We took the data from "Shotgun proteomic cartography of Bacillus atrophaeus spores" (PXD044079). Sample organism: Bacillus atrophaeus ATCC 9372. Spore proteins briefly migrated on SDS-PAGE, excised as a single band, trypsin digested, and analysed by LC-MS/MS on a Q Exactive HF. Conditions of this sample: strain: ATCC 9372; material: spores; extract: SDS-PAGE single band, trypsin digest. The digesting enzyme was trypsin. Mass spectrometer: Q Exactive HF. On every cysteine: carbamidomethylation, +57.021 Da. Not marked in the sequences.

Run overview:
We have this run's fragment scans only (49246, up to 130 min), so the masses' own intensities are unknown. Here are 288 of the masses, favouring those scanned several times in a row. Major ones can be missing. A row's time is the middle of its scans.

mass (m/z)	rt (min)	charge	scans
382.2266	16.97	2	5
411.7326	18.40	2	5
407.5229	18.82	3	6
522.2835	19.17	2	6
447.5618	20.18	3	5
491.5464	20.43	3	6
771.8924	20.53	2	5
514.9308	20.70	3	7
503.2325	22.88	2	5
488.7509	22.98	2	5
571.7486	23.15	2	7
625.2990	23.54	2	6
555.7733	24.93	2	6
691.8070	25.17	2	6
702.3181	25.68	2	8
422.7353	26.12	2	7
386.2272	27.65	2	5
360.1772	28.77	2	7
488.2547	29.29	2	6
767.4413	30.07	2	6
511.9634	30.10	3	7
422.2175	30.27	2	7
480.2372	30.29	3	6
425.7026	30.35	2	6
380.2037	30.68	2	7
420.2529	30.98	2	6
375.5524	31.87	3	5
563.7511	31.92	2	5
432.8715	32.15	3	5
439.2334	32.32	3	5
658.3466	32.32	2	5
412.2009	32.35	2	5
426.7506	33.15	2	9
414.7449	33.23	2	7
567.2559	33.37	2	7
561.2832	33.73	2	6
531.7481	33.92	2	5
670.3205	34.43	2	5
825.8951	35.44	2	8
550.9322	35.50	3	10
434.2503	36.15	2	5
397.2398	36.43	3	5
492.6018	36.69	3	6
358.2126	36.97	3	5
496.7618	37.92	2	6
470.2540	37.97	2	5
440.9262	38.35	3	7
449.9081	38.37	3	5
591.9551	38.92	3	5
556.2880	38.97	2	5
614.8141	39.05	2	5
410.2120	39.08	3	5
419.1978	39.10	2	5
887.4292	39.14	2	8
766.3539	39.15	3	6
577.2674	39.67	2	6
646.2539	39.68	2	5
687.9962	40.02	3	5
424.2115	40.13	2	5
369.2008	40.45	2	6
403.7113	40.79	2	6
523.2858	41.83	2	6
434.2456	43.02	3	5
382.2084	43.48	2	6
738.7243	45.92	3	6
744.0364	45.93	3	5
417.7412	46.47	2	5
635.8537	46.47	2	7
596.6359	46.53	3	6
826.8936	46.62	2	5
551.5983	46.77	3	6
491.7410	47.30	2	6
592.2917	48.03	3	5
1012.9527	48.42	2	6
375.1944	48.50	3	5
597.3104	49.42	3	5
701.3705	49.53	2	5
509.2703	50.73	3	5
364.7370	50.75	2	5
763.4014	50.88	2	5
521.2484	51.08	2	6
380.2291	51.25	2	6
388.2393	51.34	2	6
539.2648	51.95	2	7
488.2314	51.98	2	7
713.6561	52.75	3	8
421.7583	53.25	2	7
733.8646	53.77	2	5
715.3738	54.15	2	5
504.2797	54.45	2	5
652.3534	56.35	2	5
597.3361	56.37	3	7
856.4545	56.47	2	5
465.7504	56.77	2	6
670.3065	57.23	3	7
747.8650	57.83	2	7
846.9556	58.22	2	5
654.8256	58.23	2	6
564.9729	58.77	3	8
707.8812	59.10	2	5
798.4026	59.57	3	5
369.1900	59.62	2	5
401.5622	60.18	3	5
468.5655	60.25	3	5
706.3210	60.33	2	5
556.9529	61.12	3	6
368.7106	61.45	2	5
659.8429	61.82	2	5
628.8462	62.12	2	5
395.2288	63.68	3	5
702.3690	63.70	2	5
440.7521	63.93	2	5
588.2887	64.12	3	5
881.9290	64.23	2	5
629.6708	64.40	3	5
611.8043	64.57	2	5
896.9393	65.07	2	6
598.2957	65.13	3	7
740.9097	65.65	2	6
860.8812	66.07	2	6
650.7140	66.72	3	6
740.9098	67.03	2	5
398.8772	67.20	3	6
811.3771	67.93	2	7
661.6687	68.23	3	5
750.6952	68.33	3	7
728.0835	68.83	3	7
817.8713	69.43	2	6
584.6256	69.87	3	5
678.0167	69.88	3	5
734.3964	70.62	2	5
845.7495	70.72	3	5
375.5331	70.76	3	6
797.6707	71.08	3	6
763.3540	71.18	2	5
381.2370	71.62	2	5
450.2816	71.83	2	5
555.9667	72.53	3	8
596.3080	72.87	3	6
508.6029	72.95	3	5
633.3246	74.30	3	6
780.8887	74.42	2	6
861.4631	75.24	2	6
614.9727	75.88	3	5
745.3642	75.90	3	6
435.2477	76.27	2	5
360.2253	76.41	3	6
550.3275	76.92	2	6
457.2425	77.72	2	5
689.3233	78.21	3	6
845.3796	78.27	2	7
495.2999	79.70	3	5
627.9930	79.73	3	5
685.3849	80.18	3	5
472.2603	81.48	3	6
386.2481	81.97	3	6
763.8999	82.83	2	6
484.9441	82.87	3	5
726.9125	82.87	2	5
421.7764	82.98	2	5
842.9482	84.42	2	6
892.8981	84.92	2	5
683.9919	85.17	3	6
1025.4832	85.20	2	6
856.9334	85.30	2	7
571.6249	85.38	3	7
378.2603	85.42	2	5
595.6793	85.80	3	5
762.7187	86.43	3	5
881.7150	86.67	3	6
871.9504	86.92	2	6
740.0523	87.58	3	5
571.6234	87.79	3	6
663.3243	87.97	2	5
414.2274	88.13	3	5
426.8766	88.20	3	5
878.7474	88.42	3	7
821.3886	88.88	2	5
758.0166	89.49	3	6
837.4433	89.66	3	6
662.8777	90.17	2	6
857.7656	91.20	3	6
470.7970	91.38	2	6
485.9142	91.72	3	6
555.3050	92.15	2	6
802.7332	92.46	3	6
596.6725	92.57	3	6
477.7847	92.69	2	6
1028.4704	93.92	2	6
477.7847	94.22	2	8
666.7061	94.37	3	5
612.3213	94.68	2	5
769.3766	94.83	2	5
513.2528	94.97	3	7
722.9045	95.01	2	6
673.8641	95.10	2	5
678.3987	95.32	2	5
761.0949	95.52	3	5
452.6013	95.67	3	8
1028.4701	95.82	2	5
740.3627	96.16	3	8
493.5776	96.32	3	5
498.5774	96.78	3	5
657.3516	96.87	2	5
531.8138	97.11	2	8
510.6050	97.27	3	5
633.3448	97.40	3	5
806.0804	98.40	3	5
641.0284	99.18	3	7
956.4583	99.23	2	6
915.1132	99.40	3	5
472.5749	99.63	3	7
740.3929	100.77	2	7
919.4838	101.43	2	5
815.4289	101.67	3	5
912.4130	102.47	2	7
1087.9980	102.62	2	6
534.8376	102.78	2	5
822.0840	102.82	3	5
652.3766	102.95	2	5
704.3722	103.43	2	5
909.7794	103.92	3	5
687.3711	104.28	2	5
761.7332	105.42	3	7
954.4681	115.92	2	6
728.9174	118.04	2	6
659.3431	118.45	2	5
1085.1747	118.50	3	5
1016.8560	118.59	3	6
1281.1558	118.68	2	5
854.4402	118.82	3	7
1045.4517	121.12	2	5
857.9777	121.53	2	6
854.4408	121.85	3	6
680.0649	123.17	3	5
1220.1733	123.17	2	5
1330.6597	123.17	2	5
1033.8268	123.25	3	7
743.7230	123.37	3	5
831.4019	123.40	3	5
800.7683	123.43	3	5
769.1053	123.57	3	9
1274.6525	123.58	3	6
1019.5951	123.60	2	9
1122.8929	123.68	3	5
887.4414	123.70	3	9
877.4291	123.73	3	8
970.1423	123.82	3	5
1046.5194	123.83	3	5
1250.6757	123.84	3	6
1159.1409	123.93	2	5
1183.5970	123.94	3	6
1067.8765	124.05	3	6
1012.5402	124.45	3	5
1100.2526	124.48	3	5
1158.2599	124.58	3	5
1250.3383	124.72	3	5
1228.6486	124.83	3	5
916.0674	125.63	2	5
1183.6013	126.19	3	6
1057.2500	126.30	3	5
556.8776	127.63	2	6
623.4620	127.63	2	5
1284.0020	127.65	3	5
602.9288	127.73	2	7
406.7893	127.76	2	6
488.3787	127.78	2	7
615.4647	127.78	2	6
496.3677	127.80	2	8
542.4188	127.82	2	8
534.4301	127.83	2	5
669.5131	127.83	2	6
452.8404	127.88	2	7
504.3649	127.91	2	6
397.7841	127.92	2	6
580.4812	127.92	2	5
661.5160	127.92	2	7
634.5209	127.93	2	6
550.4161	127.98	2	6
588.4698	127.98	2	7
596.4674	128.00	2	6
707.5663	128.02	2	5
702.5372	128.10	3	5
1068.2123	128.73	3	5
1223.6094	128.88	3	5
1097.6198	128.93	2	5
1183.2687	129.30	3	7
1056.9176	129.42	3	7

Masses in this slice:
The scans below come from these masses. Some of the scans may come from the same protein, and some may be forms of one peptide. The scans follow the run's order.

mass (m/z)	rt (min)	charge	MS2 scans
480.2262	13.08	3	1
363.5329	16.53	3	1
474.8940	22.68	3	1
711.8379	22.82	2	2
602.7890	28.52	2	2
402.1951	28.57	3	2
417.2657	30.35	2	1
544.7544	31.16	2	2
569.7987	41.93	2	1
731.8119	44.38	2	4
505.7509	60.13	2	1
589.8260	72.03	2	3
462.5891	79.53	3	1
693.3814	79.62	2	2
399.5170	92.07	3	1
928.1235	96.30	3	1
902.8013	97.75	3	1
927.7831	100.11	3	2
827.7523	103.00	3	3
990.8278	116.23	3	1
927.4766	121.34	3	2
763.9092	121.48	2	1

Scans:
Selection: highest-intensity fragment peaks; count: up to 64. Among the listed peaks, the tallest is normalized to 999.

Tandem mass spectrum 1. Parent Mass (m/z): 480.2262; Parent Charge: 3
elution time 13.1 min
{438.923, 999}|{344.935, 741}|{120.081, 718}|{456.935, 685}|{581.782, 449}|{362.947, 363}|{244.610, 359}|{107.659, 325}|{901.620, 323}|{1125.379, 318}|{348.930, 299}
Peak assignments:
imm(F) 120.081
y9++ 581.782
Putative peptide: FEPEM(ox)KDDQRK (0.60); other (0.40)

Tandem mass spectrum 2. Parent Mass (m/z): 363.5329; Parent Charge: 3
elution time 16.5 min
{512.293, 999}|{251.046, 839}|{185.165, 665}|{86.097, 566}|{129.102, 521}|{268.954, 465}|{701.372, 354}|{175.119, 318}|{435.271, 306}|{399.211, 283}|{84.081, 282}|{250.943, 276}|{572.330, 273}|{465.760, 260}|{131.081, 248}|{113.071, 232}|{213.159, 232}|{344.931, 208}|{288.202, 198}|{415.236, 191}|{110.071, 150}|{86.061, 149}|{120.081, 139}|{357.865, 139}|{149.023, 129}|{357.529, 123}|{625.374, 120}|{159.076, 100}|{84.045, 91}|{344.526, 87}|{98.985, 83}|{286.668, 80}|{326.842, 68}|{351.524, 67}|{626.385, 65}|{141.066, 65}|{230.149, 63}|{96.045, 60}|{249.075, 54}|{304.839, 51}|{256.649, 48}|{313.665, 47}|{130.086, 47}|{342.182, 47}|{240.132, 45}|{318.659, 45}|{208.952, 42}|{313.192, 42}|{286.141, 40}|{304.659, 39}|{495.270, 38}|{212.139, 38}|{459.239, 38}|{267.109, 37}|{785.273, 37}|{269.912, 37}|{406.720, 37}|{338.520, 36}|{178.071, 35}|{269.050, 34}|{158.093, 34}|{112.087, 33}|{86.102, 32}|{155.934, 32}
Peak assignments:
imm(L/I) 86.097
y5+ 701.372
y1+ 175.119
y3+ 435.271
imm(K-NH3) 84.081
y4+ 572.330
y7++ 465.760
a2+ 131.081
y2+ 288.202
y6++ 415.236
imm(H) 110.071
imm(F) 120.081
precursor-H2O+++ isotope 357.865
precursor-H2O+++ 357.529
b2+ 159.076
imm(E-H2O) 84.045
y8+++ 344.526
y4++ 286.668
b2-H2O+ 141.066
y5-H2O++ 342.182
b6-H2O++ 318.659
y6-NH3++ 406.720
y1-NH3+ 158.093
imm(R-NH3) 112.087
Putative peptide: GTTKEHFIR (0.99)

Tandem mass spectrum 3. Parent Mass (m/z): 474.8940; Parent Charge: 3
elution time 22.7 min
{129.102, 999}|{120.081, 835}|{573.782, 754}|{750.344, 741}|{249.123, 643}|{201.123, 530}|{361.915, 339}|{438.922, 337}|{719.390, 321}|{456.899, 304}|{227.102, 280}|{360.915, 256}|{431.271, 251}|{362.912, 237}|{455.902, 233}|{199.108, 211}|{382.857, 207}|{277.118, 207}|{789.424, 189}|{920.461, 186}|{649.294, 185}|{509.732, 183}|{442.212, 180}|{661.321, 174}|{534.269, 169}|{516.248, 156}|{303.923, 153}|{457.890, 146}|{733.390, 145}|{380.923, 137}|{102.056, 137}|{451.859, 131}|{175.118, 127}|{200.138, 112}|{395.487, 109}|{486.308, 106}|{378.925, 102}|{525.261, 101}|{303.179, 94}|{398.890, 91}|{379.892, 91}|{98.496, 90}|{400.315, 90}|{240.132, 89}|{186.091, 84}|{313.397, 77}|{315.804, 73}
Peak assignments:
y1-H2O+ 129.102
imm(F) 120.081
y9++ 573.782
a2+ 249.123
y3+ 431.271
y9+++ 382.857
b2+ 277.118
y6+ 789.424
y7+ 920.461
y5+ 661.321
y8-H2O++ 516.248
imm(E) 102.056
y8++ 525.261
Putative peptide: FEPEMKDDQRK (0.99)

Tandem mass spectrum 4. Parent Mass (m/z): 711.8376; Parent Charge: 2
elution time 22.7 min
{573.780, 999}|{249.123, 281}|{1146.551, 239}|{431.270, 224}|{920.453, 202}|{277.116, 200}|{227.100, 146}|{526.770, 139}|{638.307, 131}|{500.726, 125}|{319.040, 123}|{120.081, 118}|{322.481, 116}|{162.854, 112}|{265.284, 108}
The same neutral mass as scan 3, in a different charge state and at about the same time. The peaks in common include scan 3's b2+, y3+, y7+ and y9++.
Peak assignments:
y9++ 573.780
a2+ 249.123
y9+ 1146.551
y3+ 431.270
y7+ 920.453
b2+ 277.116
internal EP 227.100
y10++ 638.307
imm(F) 120.081
Putative peptide: FEPEMKDDQRK (0.90)

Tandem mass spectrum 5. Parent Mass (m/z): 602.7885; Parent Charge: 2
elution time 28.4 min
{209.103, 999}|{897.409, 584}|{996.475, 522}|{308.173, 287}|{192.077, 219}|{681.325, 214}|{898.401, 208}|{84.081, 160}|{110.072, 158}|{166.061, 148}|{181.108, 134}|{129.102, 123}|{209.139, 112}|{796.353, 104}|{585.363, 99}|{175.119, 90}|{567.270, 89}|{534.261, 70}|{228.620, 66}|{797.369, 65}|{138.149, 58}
Peak assignments:
b2+ 209.103
y8+ 897.409
y9+ 996.475
b3+ 308.173
y6+ 681.325
imm(H) 110.072
a2+ 181.108
y7+ 796.353
y1+ 175.119
y10++ 567.270
y5+ 534.261
Putative peptide: AHVTDFSNASR (0.99)

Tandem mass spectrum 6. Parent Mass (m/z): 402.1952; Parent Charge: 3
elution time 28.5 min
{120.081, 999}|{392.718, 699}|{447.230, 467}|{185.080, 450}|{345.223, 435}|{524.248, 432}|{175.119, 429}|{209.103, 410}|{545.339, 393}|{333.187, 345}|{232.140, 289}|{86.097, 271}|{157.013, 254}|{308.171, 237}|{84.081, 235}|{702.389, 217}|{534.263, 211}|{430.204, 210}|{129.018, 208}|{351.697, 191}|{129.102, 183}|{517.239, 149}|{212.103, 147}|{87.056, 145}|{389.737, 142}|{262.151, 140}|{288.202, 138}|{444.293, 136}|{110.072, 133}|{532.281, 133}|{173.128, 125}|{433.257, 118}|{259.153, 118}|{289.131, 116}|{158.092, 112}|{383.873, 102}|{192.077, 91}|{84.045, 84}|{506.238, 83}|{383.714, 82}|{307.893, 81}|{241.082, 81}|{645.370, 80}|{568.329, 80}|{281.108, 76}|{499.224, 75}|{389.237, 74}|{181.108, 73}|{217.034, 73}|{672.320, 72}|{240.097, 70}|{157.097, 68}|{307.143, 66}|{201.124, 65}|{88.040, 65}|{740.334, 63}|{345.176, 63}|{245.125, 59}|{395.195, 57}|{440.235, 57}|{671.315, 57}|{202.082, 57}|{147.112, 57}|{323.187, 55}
The same neutral mass as scan 5, at another charge and at about the same time. Shared peaks include that scan's b2+, b3+, y1+ and y5+.
Peak assignments:
imm(F) 120.081
y4+ 447.230
b5+ 524.248
y1+ 175.119
b2+ 209.103
y3+ 333.187
b3+ 308.171
y5+ 534.263
y4-NH3+ 430.204
y5-NH3+ 517.239
imm(N) 87.056
y2+ 262.151
imm(H) 110.072
internal VT-CO 173.128
y1-NH3+ 158.092
b5-H2O+ 506.238
a2+ 181.108
internal VT 201.124
imm(D) 88.040
b7-H2O+ 740.334
y2-NH3+ 245.125
b6+ 671.315
internal SN 202.082
Putative peptide: AHVTDFSNASR (0.99)

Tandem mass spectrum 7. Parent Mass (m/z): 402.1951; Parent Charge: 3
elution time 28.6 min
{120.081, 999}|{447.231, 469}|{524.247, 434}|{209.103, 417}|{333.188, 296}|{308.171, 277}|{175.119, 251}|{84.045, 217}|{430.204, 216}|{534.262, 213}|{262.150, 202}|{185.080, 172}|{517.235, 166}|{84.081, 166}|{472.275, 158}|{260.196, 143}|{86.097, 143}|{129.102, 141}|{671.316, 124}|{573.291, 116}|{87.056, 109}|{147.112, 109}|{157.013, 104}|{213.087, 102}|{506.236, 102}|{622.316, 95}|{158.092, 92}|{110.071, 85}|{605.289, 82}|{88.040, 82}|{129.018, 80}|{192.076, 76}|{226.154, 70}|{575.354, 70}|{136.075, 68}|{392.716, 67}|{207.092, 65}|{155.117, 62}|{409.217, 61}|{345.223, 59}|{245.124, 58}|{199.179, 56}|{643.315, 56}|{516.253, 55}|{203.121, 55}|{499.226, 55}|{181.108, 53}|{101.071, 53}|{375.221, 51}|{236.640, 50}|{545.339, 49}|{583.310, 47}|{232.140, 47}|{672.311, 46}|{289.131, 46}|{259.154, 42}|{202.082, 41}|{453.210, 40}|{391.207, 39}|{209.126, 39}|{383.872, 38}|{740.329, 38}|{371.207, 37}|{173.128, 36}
Same precursor as scan 6 and at about the same time. Recurring here: scan 6's b3+, b5+, b6+, y1+, y2+, y3+, y4+ and y5+.
Peak assignments:
imm(F) 120.081
y4+ 447.231
b5+ 524.247
b2+ 209.103
y3+ 333.188
b3+ 308.171
y1+ 175.119
y4-NH3+ 430.204
y5+ 534.262
y2+ 262.150
y5-NH3+ 517.235
b6+ 671.316
imm(N) 87.056
b5-H2O+ 506.236
y1-NH3+ 158.092
imm(H) 110.071
imm(D) 88.040
b4+ 409.217
y2-NH3+ 245.124
a6+ 643.315
y5-H2O+ 516.253
a2+ 181.108
internal SN 202.082
internal HVTD 453.210
b4-H2O+ 391.207
b7-H2O+ 740.329
Putative peptide: AHVTDFSNASR (0.99)

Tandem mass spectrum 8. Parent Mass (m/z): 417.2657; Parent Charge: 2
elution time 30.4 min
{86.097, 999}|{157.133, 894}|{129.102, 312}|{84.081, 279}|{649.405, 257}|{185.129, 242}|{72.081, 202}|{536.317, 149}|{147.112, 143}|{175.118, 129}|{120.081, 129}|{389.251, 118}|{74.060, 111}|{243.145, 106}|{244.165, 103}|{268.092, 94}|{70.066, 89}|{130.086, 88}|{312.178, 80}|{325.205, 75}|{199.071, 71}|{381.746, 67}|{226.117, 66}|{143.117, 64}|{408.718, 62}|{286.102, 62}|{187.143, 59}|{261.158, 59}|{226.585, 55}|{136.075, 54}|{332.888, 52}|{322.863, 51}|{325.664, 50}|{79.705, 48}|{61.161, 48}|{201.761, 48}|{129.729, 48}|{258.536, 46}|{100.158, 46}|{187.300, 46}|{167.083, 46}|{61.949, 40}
Peak assignments:
imm(L/I) 86.097
a2+ 157.133
y1-H2O+ 129.102
imm(K-NH3) 84.081
y5+ 649.405
b2+ 185.129
y4+ 536.317
y1+ 147.112
imm(F) 120.081
y3+ 389.251
internal NK 243.145
y1-NH3+ 130.086
y5++ 325.205
y6++ 381.746
internal LF 261.158
Putative peptide: AILFNKK (0.98)

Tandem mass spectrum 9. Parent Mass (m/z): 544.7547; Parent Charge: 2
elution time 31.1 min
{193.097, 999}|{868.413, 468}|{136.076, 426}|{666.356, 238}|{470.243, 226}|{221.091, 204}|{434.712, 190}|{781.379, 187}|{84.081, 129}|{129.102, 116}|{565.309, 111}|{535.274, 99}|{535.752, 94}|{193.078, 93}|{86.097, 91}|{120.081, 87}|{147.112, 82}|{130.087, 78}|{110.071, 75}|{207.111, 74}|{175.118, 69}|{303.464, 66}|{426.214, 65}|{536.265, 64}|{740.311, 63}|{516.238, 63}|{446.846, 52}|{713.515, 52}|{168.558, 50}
Peak assignments:
a2+ 193.097
y7+ 868.413
imm(Y) 136.076
y5+ 666.356
b2+ 221.091
y7++ 434.712
y6+ 781.379
imm(K-NH3) 84.081
y1-H2O+ 129.102
y4+ 565.309
precursor-H2O++ 535.752
imm(F) 120.081
y1+ 147.112
y1-NH3+ 130.087
y8++ 516.238
Putative peptide: GYSDTFRDK (0.99)

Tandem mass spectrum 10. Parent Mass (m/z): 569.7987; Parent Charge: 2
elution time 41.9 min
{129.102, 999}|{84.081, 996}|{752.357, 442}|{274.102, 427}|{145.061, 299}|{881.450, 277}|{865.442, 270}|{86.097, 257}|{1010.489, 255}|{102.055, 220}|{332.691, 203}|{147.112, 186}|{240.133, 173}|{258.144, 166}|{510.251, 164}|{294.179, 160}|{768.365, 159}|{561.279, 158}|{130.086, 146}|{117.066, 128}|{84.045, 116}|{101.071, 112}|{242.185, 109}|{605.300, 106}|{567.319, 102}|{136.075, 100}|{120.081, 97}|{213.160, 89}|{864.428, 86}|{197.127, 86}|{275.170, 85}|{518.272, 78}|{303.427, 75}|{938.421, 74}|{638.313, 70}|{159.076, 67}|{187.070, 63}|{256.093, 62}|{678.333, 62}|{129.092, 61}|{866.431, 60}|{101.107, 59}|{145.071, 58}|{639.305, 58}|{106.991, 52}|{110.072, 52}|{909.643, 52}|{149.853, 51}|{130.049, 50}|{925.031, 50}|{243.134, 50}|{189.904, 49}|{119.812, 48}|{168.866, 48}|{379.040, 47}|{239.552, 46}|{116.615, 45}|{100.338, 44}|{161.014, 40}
Peak assignments:
y1-H2O+ 129.102
imm(K-NH3) 84.081
y7+ 881.450
imm(L/I) 86.097
y8+ 1010.489
imm(E) 102.055
y1+ 147.112
b2-H2O+ 240.133
b2+ 258.144
y6+ 768.365
precursor-NH3++ 561.279
y1-NH3+ 130.086
imm(E-H2O) 84.045
imm(Q) 101.071
y5+ 605.300
imm(Y) 136.075
b7+ 864.428
y2+ 275.170
y4+ 518.272
b6+ 678.333
a1+ 101.107
Putative peptide: KELYSGWQK (0.99)
Another precursor seems to contribute: SGEINQSEFK (2+), giving b2+ 145.061, b3+ 274.102, y2+ 294.179, y4+ 510.251, y5+ 638.313, y6+ 752.357, y7+ 865.442

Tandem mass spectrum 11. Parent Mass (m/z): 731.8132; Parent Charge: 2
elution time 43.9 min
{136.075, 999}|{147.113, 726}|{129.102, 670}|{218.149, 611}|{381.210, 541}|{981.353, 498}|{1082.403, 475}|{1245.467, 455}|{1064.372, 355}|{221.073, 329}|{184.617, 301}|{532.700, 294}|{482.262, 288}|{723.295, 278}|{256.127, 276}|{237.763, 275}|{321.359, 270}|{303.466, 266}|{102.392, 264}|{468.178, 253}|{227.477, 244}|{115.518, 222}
Peak assignments: none made
Putative peptide: no peptide assigned

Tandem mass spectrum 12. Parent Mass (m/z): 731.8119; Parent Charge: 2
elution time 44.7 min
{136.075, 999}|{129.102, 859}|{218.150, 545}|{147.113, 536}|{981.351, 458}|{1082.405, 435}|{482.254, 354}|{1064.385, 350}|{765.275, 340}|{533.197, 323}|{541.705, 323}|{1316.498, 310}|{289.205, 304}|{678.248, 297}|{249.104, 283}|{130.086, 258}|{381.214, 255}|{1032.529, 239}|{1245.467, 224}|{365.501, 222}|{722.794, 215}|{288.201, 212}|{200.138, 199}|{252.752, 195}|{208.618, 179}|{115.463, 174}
Peak assignments:
imm(Y) 136.075
y1-H2O+ 129.102
y2+ 218.150
y1+ 147.113
b9+ 981.351
b10+ 1082.405
y4+ 482.254
b10-H2O+ 1064.385
b7+ 765.275
b12+ 1316.498
b6+ 678.248
y1-NH3+ 130.086
y3+ 381.214
b11+ 1245.467
precursor-H2O++ 722.794
y2-H2O+ 200.138
Putative peptide: M(ox)FQD(-h2o)SASSETYAK (0.25); M(ox)FQDSASSE(-h2o)TYAK (0.20); M(ox)FQDS(-h2o)ASSETYAK (0.15); M(ox)FQDSAS(-h2o)SETYAK (0.15); other (0.25)
The fragments leave the site open.

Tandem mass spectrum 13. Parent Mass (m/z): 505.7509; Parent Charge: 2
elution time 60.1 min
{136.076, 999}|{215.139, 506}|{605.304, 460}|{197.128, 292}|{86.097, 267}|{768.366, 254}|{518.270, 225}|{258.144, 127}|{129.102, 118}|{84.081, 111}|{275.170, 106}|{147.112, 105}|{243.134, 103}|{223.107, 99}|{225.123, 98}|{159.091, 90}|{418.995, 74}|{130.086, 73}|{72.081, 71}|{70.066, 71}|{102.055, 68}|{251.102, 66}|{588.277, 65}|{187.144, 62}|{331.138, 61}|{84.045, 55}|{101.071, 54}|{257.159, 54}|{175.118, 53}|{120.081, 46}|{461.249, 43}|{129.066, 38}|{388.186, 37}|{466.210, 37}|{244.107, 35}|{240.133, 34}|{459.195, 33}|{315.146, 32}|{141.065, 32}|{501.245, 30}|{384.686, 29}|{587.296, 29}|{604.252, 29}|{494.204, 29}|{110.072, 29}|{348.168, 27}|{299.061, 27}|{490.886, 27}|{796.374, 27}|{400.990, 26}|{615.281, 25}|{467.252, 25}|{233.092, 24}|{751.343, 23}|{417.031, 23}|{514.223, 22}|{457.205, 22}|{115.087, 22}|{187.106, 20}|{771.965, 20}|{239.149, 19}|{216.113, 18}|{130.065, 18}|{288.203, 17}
Relative to scan 10, the neutral mass is about 128.10 Da lighter. The peaks in common include scan 10's y1+, y2+, y4+, y5+ and y6+.
Peak assignments:
imm(Y) 136.076
a2+ 215.139
y5+ 605.304
imm(L/I) 86.097
y6+ 768.366
y4+ 518.270
y2-NH3+ 258.144
y1-H2O+ 129.102
imm(K-NH3) 84.081
y2+ 275.170
y1+ 147.112
b2+ 243.134
internal YS-CO 223.107
b2-H2O+ 225.123
imm(W) 159.091
y1-NH3+ 130.086
a1+ 102.055
internal YS 251.102
y5-NH3+ 588.277
internal SGW 331.138
imm(E-H2O) 84.045
imm(Q) 101.071
y2-H2O+ 257.159
y3+ 461.249
b3-H2O+ 388.186
internal GW 244.107
internal SGWQ 459.195
internal WQ 315.146
y4-NH3+ 501.245
y6++ 384.686
y5-H2O+ 587.296
internal YSGW 494.204
internal YS-H2O 233.092
y6-NH3+ 751.343
internal GW-CO 216.113
Putative peptide: ELYSGWQK (0.99)

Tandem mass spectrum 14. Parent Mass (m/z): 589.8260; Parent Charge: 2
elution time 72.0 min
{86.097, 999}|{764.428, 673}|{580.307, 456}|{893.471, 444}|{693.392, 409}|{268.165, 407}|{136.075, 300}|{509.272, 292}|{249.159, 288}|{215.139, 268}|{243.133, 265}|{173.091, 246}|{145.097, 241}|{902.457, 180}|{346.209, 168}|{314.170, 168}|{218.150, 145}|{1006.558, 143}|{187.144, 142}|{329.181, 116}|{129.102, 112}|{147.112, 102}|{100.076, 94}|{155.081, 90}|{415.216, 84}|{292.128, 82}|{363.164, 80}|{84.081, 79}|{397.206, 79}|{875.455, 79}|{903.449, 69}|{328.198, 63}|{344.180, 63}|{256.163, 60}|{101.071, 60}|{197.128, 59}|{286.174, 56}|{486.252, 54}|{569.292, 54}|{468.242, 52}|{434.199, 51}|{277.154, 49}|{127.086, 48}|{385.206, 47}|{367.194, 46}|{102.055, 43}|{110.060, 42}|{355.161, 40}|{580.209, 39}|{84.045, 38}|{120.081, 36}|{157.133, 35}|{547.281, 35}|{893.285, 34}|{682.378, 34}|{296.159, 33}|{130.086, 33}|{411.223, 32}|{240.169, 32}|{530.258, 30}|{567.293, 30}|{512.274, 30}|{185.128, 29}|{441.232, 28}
Peak assignments:
imm(L/I) 86.097
y7+ 764.428
y5+ 580.307
y8+ 893.471
y6+ 693.392
b3-H2O+ 268.165
imm(Y) 136.075
y4+ 509.272
internal TL 215.139
internal LE 243.133
b2+ 173.091
a2+ 145.097
y3+ 346.209
internal LEA 314.170
y2+ 218.150
y9+ 1006.558
internal TL-CO 187.144
y3-NH3+ 329.181
y1-H2O+ 129.102
y1+ 147.112
b2-H2O+ 155.081
b4+ 415.216
internal YQ 292.128
internal AYQ 363.164
imm(K-NH3) 84.081
b4-H2O+ 397.206
y8-H2O+ 875.455
y3-H2O+ 328.198
internal TLE 344.180
internal ALA 256.163
imm(Q) 101.071
internal TL-H2O 197.128
b3+ 286.174
b5+ 486.252
b5-H2O+ 468.242
internal AYQA 434.199
internal EALA 385.206
imm(E) 102.055
imm(E-H2O) 84.045
internal AL-CO 157.133
internal LEA-H2O 296.159
y1-NH3+ 130.086
internal AL 185.128
Putative peptide: ATLEALAYQAK (0.99)

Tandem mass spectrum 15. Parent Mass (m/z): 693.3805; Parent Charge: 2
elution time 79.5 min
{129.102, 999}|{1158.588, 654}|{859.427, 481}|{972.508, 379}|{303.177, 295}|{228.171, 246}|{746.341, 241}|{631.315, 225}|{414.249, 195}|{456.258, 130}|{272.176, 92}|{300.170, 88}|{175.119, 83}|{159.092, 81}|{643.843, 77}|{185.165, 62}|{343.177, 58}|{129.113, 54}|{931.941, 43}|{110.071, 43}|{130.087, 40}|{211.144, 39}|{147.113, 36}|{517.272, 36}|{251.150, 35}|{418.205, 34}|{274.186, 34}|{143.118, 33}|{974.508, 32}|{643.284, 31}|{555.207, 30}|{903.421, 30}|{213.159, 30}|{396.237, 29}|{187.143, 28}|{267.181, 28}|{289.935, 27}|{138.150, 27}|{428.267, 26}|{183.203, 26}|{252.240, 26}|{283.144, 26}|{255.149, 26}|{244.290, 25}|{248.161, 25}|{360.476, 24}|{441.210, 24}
Peak assignments:
y10+ 1158.588
y8+ 859.427
y9+ 972.508
y3+ 303.177
b2+ 228.171
y7+ 746.341
y6+ 631.315
b3+ 414.249
internal WI-CO 272.176
internal WI 300.170
y1+ 175.119
imm(W) 159.092
y11++ 643.843
imm(R) 129.113
b2-NH3+ 211.144
y5+ 517.272
y4+ 418.205
b3-H2O+ 396.237
internal KWI 428.267
Putative peptide: VKWILDNVDGAR (0.99)

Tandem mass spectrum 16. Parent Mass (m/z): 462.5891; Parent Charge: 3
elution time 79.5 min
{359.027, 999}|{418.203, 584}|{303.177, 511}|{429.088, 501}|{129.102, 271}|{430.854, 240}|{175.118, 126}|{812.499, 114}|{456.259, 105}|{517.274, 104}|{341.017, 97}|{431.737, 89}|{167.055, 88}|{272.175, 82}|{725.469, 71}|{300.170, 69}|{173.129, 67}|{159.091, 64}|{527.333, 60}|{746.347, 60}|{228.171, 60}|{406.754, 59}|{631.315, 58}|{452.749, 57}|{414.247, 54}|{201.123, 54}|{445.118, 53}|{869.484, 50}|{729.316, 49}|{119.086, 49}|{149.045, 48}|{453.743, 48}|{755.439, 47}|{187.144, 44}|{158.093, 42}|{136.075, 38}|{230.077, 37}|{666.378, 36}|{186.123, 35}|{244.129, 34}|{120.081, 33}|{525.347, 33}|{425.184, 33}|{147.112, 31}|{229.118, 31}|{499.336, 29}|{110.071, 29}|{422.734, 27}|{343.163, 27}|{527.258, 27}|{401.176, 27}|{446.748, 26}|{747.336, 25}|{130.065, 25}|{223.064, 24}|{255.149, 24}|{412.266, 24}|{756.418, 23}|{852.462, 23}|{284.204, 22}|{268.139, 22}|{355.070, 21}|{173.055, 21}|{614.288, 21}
The same neutral mass as scan 15, at another charge and at about the same time. The peaks in common include scan 15's b2+, b3+, y1+, y3+, y4+, y5+, y6+ and y7+.
Peak assignments:
y4+ 418.203
y3+ 303.177
y1+ 175.118
y5+ 517.274
imm(W) 159.091
b4+ 527.333
y7+ 746.347
b2+ 228.171
y6+ 631.315
b3+ 414.247
b7+ 869.484
y7-NH3+ 729.316
b6+ 755.439
y1-NH3+ 158.093
a4+ 499.336
internal LDN 343.163
y4-NH3+ 401.176
b7-NH3+ 852.462
y6-NH3+ 614.288
Putative peptide: VKWILDNVDGAR (0.99)

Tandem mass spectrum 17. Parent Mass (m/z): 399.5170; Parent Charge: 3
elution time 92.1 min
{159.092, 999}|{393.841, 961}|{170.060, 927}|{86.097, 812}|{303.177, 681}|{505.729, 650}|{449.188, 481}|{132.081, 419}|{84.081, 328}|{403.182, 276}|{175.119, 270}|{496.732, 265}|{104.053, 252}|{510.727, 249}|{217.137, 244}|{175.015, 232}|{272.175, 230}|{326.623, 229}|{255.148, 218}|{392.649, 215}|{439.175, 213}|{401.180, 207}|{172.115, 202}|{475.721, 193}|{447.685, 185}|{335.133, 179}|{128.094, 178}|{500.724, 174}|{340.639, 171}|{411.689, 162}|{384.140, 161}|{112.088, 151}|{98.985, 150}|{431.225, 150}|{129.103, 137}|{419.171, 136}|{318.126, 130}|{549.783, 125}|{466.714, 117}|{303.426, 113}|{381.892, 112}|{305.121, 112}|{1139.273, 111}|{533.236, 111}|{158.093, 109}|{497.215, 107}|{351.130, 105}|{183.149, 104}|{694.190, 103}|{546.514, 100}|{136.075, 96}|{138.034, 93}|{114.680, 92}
Peak assignments:
imm(W) 159.092
precursor-NH3+++ 393.841
imm(L/I) 86.097
y3+ 303.177
y9++ 505.729
y8++ 449.188
y1+ 175.119
y9-H2O++ 496.732
a2+ 272.175
y6-NH3++ 326.623
y7++ 392.649
y6++ 335.133
y7-NH3++ 384.140
imm(R-NH3) 112.088
y1-NH3+ 158.093
y9-NH3++ 497.215
Putative peptide: WILDNVDGAR and a calcium ion in place of two protons (+37.947 Da), position not fixed by the fragments (0.90)

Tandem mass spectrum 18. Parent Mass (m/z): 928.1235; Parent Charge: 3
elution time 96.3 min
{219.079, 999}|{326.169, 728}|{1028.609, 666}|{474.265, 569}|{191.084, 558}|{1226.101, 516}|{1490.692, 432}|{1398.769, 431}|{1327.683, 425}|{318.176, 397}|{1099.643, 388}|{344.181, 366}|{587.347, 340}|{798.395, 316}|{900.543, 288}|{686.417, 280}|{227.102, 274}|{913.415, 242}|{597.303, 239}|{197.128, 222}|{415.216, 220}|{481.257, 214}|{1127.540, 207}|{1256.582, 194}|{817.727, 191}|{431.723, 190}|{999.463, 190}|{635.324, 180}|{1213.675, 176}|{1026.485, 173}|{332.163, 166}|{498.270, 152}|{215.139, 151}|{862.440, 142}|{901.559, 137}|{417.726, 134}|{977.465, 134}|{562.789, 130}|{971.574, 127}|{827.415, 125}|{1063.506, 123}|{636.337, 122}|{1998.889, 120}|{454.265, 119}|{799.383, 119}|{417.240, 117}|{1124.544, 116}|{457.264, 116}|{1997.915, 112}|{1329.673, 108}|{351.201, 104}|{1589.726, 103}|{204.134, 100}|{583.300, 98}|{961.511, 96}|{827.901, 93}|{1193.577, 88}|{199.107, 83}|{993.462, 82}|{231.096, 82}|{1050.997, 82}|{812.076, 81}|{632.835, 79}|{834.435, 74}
Peak assignments:
b2+ 219.079
internal PEV 326.169
a2+ 191.084
y21++ 1226.101
y12+ 1490.692
y6+ 798.395
y7+ 913.415
b11++ 597.303
internal AETI 415.216
y9+ 1127.540
y10+ 1256.582
y21+++ 817.727
y17++ 999.463
y5+ 635.324
y8+ 1026.485
b3+ 332.163
y4+ 498.270
y18++ 1063.506
internal PEVK 454.265
y17+ 1997.915
y3+ 351.201
y13+ 1589.726
y2+ 204.134
b11+ 1193.577
Putative peptide: SMLPEVKPSSHVYAETIDYHFFGK (0.99)
Another precursor seems to contribute: ITEIANNAGATIVIGVGGGK (2+), giving b2+ 215.139, y4+ 318.176, b3+ 344.181, y5+ 417.240, b4+ 457.264, y6+ 474.265, y7+ 587.347, y8+ 686.417, b8+ 827.415, y10+ 900.543, y12+ 1028.609, y13+ 1099.643, y16+ 1398.769

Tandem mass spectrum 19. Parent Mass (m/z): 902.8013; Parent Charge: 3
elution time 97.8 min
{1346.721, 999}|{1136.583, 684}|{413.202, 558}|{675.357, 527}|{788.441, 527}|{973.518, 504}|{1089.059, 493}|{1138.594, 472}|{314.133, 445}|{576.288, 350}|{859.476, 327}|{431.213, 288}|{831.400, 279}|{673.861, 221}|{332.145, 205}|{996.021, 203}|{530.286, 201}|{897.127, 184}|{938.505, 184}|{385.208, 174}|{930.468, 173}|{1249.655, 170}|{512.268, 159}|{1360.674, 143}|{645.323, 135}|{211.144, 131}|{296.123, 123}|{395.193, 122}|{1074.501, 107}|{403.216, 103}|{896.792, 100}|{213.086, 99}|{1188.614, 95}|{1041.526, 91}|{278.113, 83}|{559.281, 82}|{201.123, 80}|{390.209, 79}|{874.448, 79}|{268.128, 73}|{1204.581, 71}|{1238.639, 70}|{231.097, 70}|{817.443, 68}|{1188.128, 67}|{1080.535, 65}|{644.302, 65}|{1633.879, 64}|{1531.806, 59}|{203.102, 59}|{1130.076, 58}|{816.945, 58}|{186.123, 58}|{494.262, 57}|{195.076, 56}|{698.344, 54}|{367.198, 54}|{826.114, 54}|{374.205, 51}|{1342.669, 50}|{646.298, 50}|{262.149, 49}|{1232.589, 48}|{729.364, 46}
Peak assignments:
y11+ 1346.721
y9+ 1136.583
b4-H2O+ 413.202
y5+ 675.357
y6+ 788.441
y8+ 973.518
y18++ 1089.059
y19++ 1138.594
b3-H2O+ 314.133
y4+ 576.288
y7+ 859.476
b4+ 431.213
y11++ 673.861
b3+ 332.145
y17++ 996.021
b5+ 530.286
precursor-NH3+++ 897.127
y16++ 938.505
y10+ 1249.655
b5-H2O+ 512.268
b12+ 1360.674
internal PI 211.144
b9+ 1074.501
a4+ 403.216
precursor-H2O+++ 896.792
b2-H2O+ 213.086
internal YN 278.113
internal TV 201.123
y3+ 390.209
y21++ 1238.639
b2+ 231.097
y14++ isotope 817.443
y20++ 1188.128
a2+ 203.102
y19-NH3++ 1130.076
y14++ 816.945
internal GK 186.123
b6-H2O+ 698.344
internal PIY 374.205
b12-H2O+ 1342.669
y2+ 262.149
b13++ 729.364
Putative peptide: ETTVVWDKDTGKPIYNAIVWQSR (0.99)

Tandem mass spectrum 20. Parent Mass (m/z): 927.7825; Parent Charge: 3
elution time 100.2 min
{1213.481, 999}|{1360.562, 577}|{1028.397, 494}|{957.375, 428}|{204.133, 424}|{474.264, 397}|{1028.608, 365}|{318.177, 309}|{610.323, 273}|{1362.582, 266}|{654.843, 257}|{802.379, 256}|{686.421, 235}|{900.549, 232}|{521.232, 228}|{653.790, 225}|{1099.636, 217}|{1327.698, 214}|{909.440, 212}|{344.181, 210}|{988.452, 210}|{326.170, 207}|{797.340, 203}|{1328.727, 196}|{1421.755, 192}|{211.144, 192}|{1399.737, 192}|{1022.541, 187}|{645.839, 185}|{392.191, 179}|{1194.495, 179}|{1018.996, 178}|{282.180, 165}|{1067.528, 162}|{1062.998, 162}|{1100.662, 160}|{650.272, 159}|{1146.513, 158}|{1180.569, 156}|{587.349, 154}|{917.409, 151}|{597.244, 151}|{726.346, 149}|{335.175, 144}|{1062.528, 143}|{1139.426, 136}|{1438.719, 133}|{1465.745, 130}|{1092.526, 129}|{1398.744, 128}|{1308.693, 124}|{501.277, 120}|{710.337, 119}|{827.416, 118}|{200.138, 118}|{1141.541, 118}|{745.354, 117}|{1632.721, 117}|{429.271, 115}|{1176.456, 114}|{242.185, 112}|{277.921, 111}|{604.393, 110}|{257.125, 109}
Peak assignments:
y11+ 1213.481
y12+ 1360.562
y9+ 1028.397
y8+ 957.375
y2+ 204.133
internal LFG 318.177
b13-H2O++ 610.323
b14++ 654.843
y5+ 521.232
y7+ 797.340
b15+ 1421.755
b11+ 1022.541
b14-H2O++ 645.839
y4+ 392.191
b6-NH3++ 282.180
y6+ 650.272
y3+ 335.175
y10-NH3+ 1139.426
b14+ 1308.693
b2+ 242.185
Putative peptide: KIPIAGAAGDQQSALFGQACFEEGMGK (0.90)

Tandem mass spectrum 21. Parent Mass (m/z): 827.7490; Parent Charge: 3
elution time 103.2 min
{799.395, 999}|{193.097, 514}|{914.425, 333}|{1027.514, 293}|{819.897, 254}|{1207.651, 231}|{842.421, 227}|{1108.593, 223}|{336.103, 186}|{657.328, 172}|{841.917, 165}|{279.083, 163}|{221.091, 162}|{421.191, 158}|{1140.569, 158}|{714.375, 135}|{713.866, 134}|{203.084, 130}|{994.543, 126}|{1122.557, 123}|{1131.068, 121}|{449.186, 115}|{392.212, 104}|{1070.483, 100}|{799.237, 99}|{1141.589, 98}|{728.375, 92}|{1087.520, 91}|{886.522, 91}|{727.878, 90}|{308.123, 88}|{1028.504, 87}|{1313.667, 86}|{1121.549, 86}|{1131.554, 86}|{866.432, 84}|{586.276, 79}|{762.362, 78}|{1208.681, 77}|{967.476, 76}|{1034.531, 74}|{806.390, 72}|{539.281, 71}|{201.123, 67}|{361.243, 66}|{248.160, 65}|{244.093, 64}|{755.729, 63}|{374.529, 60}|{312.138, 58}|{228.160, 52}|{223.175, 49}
Peak assignments:
y7+ 799.395
a2+ 193.097
y8+ 914.425
y9+ 1027.514
b15++ isotope 842.421
b15++ 841.917
b2+ 221.091
b2-H2O+ 203.084
y20-NH3++ 1122.557
y20++ 1131.068
y4+ 392.212
b9+ 1070.483
b13++ isotope 728.375
b13++ 727.878
b3+ 308.123
b10++ 586.276
y5+ 539.281
y2+ 248.160
Putative peptide: GYSDTFRDKTGLLIDPYFSGTK (0.90)

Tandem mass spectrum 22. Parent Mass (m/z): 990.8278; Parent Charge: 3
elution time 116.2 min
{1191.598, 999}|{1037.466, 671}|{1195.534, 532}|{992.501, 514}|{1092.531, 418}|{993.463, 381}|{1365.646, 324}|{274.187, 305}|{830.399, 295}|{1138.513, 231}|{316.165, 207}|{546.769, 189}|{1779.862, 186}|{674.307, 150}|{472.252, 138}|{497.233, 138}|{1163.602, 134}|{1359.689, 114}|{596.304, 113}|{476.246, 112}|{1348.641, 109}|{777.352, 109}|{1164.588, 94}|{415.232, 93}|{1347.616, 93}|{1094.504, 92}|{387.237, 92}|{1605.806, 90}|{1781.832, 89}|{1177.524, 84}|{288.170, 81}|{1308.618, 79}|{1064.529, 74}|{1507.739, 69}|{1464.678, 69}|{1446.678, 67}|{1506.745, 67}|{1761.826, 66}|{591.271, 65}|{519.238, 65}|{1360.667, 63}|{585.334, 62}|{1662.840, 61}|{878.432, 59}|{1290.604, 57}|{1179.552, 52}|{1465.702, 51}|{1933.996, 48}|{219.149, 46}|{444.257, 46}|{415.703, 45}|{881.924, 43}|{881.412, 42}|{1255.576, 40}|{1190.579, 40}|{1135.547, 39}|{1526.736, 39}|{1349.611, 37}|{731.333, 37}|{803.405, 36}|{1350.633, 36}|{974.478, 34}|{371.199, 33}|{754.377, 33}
Peak assignments:
b11+ 1191.598
y8+ 1037.466
y10+ 1195.534
b10+ 1092.531
b9+ 993.463
y12+ 1365.646
y2+ 274.187
b8+ 830.399
y9+ 1138.513
internal PAF 316.165
b10++ 546.769
y16+ 1779.862
b6+ 674.307
internal PAFVG 472.252
b9++ 497.233
a11+ 1163.602
b13+ 1359.689
b11++ 596.304
y4+ 476.246
y6+ 777.352
internal VPAF 415.232
y12-H2O+ 1347.616
b15+ 1605.806
y10-H2O+ 1177.524
y11+ 1308.618
a10+ 1064.529
b14+ isotope 1507.739
y13-H2O+ 1446.678
b14+ 1506.745
y5+ 591.271
y8++ 519.238
internal PAFVGL 585.334
b16+ 1662.840
y11-H2O+ 1290.604
b19+ 1933.996
b8++ 415.703
y16-NH3++ 881.924
b7+ 731.333
b15++ 803.405
b3+ 371.199
Putative peptide: RVDSTDGVYVVPAFVGLGTPYWDSDVR (0.99)

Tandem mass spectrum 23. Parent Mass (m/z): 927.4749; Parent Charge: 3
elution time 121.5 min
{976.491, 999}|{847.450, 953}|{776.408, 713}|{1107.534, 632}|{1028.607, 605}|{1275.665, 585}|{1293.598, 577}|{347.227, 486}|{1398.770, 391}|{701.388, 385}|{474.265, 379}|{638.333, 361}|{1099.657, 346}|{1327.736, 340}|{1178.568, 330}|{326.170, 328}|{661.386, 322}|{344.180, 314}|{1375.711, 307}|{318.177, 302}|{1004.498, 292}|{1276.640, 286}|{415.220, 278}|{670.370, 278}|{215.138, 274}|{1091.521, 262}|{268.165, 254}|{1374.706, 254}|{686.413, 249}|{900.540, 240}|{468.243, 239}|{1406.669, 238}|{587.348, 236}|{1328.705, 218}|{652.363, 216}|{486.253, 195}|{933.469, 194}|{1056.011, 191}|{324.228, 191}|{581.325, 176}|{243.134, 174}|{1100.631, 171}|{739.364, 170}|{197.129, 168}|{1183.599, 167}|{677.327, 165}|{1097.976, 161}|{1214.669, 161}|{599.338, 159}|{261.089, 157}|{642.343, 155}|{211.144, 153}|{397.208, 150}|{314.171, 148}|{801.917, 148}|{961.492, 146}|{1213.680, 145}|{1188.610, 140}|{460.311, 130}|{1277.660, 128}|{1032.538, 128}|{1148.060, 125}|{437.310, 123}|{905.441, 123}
Peak assignments:
y9+ 976.491
y8+ 847.450
y7+ 776.408
y10+ 1107.534
b12+ 1275.665
y12+ 1293.598
y3+ 347.227
b12++ 638.333
y11+ 1178.568
y6+ 661.386
b13+ isotope 1375.711
b4+ 415.220
b7+ 670.370
y20++ 1091.521
b3-H2O+ 268.165
b13+ 1374.706
b5-H2O+ 468.243
y13+ 1406.669
b7-H2O+ 652.363
b5+ 486.253
y19++ 1056.011
b6-H2O+ 581.325
internal LE 243.134
y22++ 1183.599
b6+ 599.338
internal ME 261.089
b4-H2O+ 397.208
internal LEA 314.171
b15++ 801.917
b9+ 961.492
y4+ 460.311
b10+ 1032.538
y21++ 1148.060
Putative peptide: ATLEALAYQAKDVLDAMEADSNISLK (0.99)
Another precursor seems to contribute: ITEIANNAGATIVIGVGGGK (2+), giving b2+ 215.138, y4+ 318.177, b3+ 344.180, y6+ 474.265, y7+ 587.348, b6+ 642.343, y8+ 686.413, y12+ 1028.607, y14+ 1213.680, y15+ 1327.736, y16+ 1398.770

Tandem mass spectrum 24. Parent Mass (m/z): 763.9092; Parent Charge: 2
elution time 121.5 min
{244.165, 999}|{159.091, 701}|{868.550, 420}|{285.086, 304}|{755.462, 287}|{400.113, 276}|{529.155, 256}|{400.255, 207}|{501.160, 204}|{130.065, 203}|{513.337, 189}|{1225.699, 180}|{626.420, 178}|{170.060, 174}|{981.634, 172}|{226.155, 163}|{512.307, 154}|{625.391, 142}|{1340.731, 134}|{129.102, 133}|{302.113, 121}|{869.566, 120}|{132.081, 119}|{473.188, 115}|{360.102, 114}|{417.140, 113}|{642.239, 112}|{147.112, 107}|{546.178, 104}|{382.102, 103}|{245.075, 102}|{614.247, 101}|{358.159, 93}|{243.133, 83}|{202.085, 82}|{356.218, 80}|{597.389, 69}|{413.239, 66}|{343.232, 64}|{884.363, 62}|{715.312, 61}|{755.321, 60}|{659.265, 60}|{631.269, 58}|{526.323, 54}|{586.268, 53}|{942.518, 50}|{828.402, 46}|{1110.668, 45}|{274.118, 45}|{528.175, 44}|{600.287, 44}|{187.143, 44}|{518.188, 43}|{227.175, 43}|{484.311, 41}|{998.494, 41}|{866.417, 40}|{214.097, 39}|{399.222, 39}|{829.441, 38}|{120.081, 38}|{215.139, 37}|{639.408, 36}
Peak assignments:
y2+ 244.165
imm(W) 159.091
y8+ 868.550
y7+ 755.462
y4+ 400.255
y5+ 513.337
y11+ 1225.699
y6+ 626.420
y9+ 981.634
y2-H2O+ 226.155
y12+ 1340.731
y1-H2O+ 129.102
b2+ 302.113
internal DDEL 473.188
internal DDE 360.102
b3+ 417.140
y1+ 147.112
b4+ 546.178
internal DE 245.075
internal DEL 358.159
internal EL 243.133
internal ELL 356.218
internal EILG 413.239
y3+ 343.232
b5+ 659.265
a5+ 631.269
y10+ 1110.668
a2+ 274.118
b4-H2O+ 528.175
a4+ 518.188
internal LL 227.175
internal EL-CO 215.139
Putative peptide: WDDELLEILGVPK (0.99)

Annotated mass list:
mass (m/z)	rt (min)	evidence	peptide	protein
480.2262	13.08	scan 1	FEPEM(ox)KDDQRK (uncertain)	glpK, if the peptide is right
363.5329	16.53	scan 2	GTTKEHFIR	glpK
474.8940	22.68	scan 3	FEPEMKDDQRK	glpK
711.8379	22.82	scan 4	FEPEMKDDQRK	glpK
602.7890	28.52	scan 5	AHVTDFSNASR	glpK
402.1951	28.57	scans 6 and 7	AHVTDFSNASR	glpK
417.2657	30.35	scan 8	AILFNKK	glpK
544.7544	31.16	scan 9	GYSDTFRDK	glpK
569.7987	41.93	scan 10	KELYSGWQK	glpK
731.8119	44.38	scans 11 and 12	M(ox)FQD(-h2o)SASSETYAK (only a guess)	glpK, if the peptide is right
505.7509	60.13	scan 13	ELYSGWQK	glpK
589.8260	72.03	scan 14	ATLEALAYQAK	glpK
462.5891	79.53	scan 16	VKWILDNVDGAR	glpK
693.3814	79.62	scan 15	VKWILDNVDGAR	glpK
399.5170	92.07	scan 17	WILDNVDGAR plus a calcium ion in place of two protons (+37.947 Da), site not determined	glpK
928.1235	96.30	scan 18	SMLPEVKPSSHVYAETIDYHFFGK	glpK
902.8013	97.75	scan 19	ETTVVWDKDTGKPIYNAIVWQSR	glpK
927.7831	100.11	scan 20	KIPIAGAAGDQQSALFGQACFEEGMGK	glpK
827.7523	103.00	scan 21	GYSDTFRDKTGLLIDPYFSGTK	glpK
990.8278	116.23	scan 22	RVDSTDGVYVVPAFVGLGTPYWDSDVR	glpK
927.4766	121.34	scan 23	ATLEALAYQAKDVLDAMEADSNISLK	glpK
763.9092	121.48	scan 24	WDDELLEILGVPK	glpK

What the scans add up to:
- Scans 2, 3, 4, 5, 6, 7, 8, 9, 10, 13, 14, 15, 16, 17, 18, 19, 20, 21, 22, 23 and 24: 17 peptides of Glycerol kinase (glpK, A0ABM5LU50). These scans cover residues 17-23, 83-105, 118-151, 177-187, 198-261, 334-360, 369-403 and 469-487 of its 496 residues. Scans 1 and 12 may belong here too.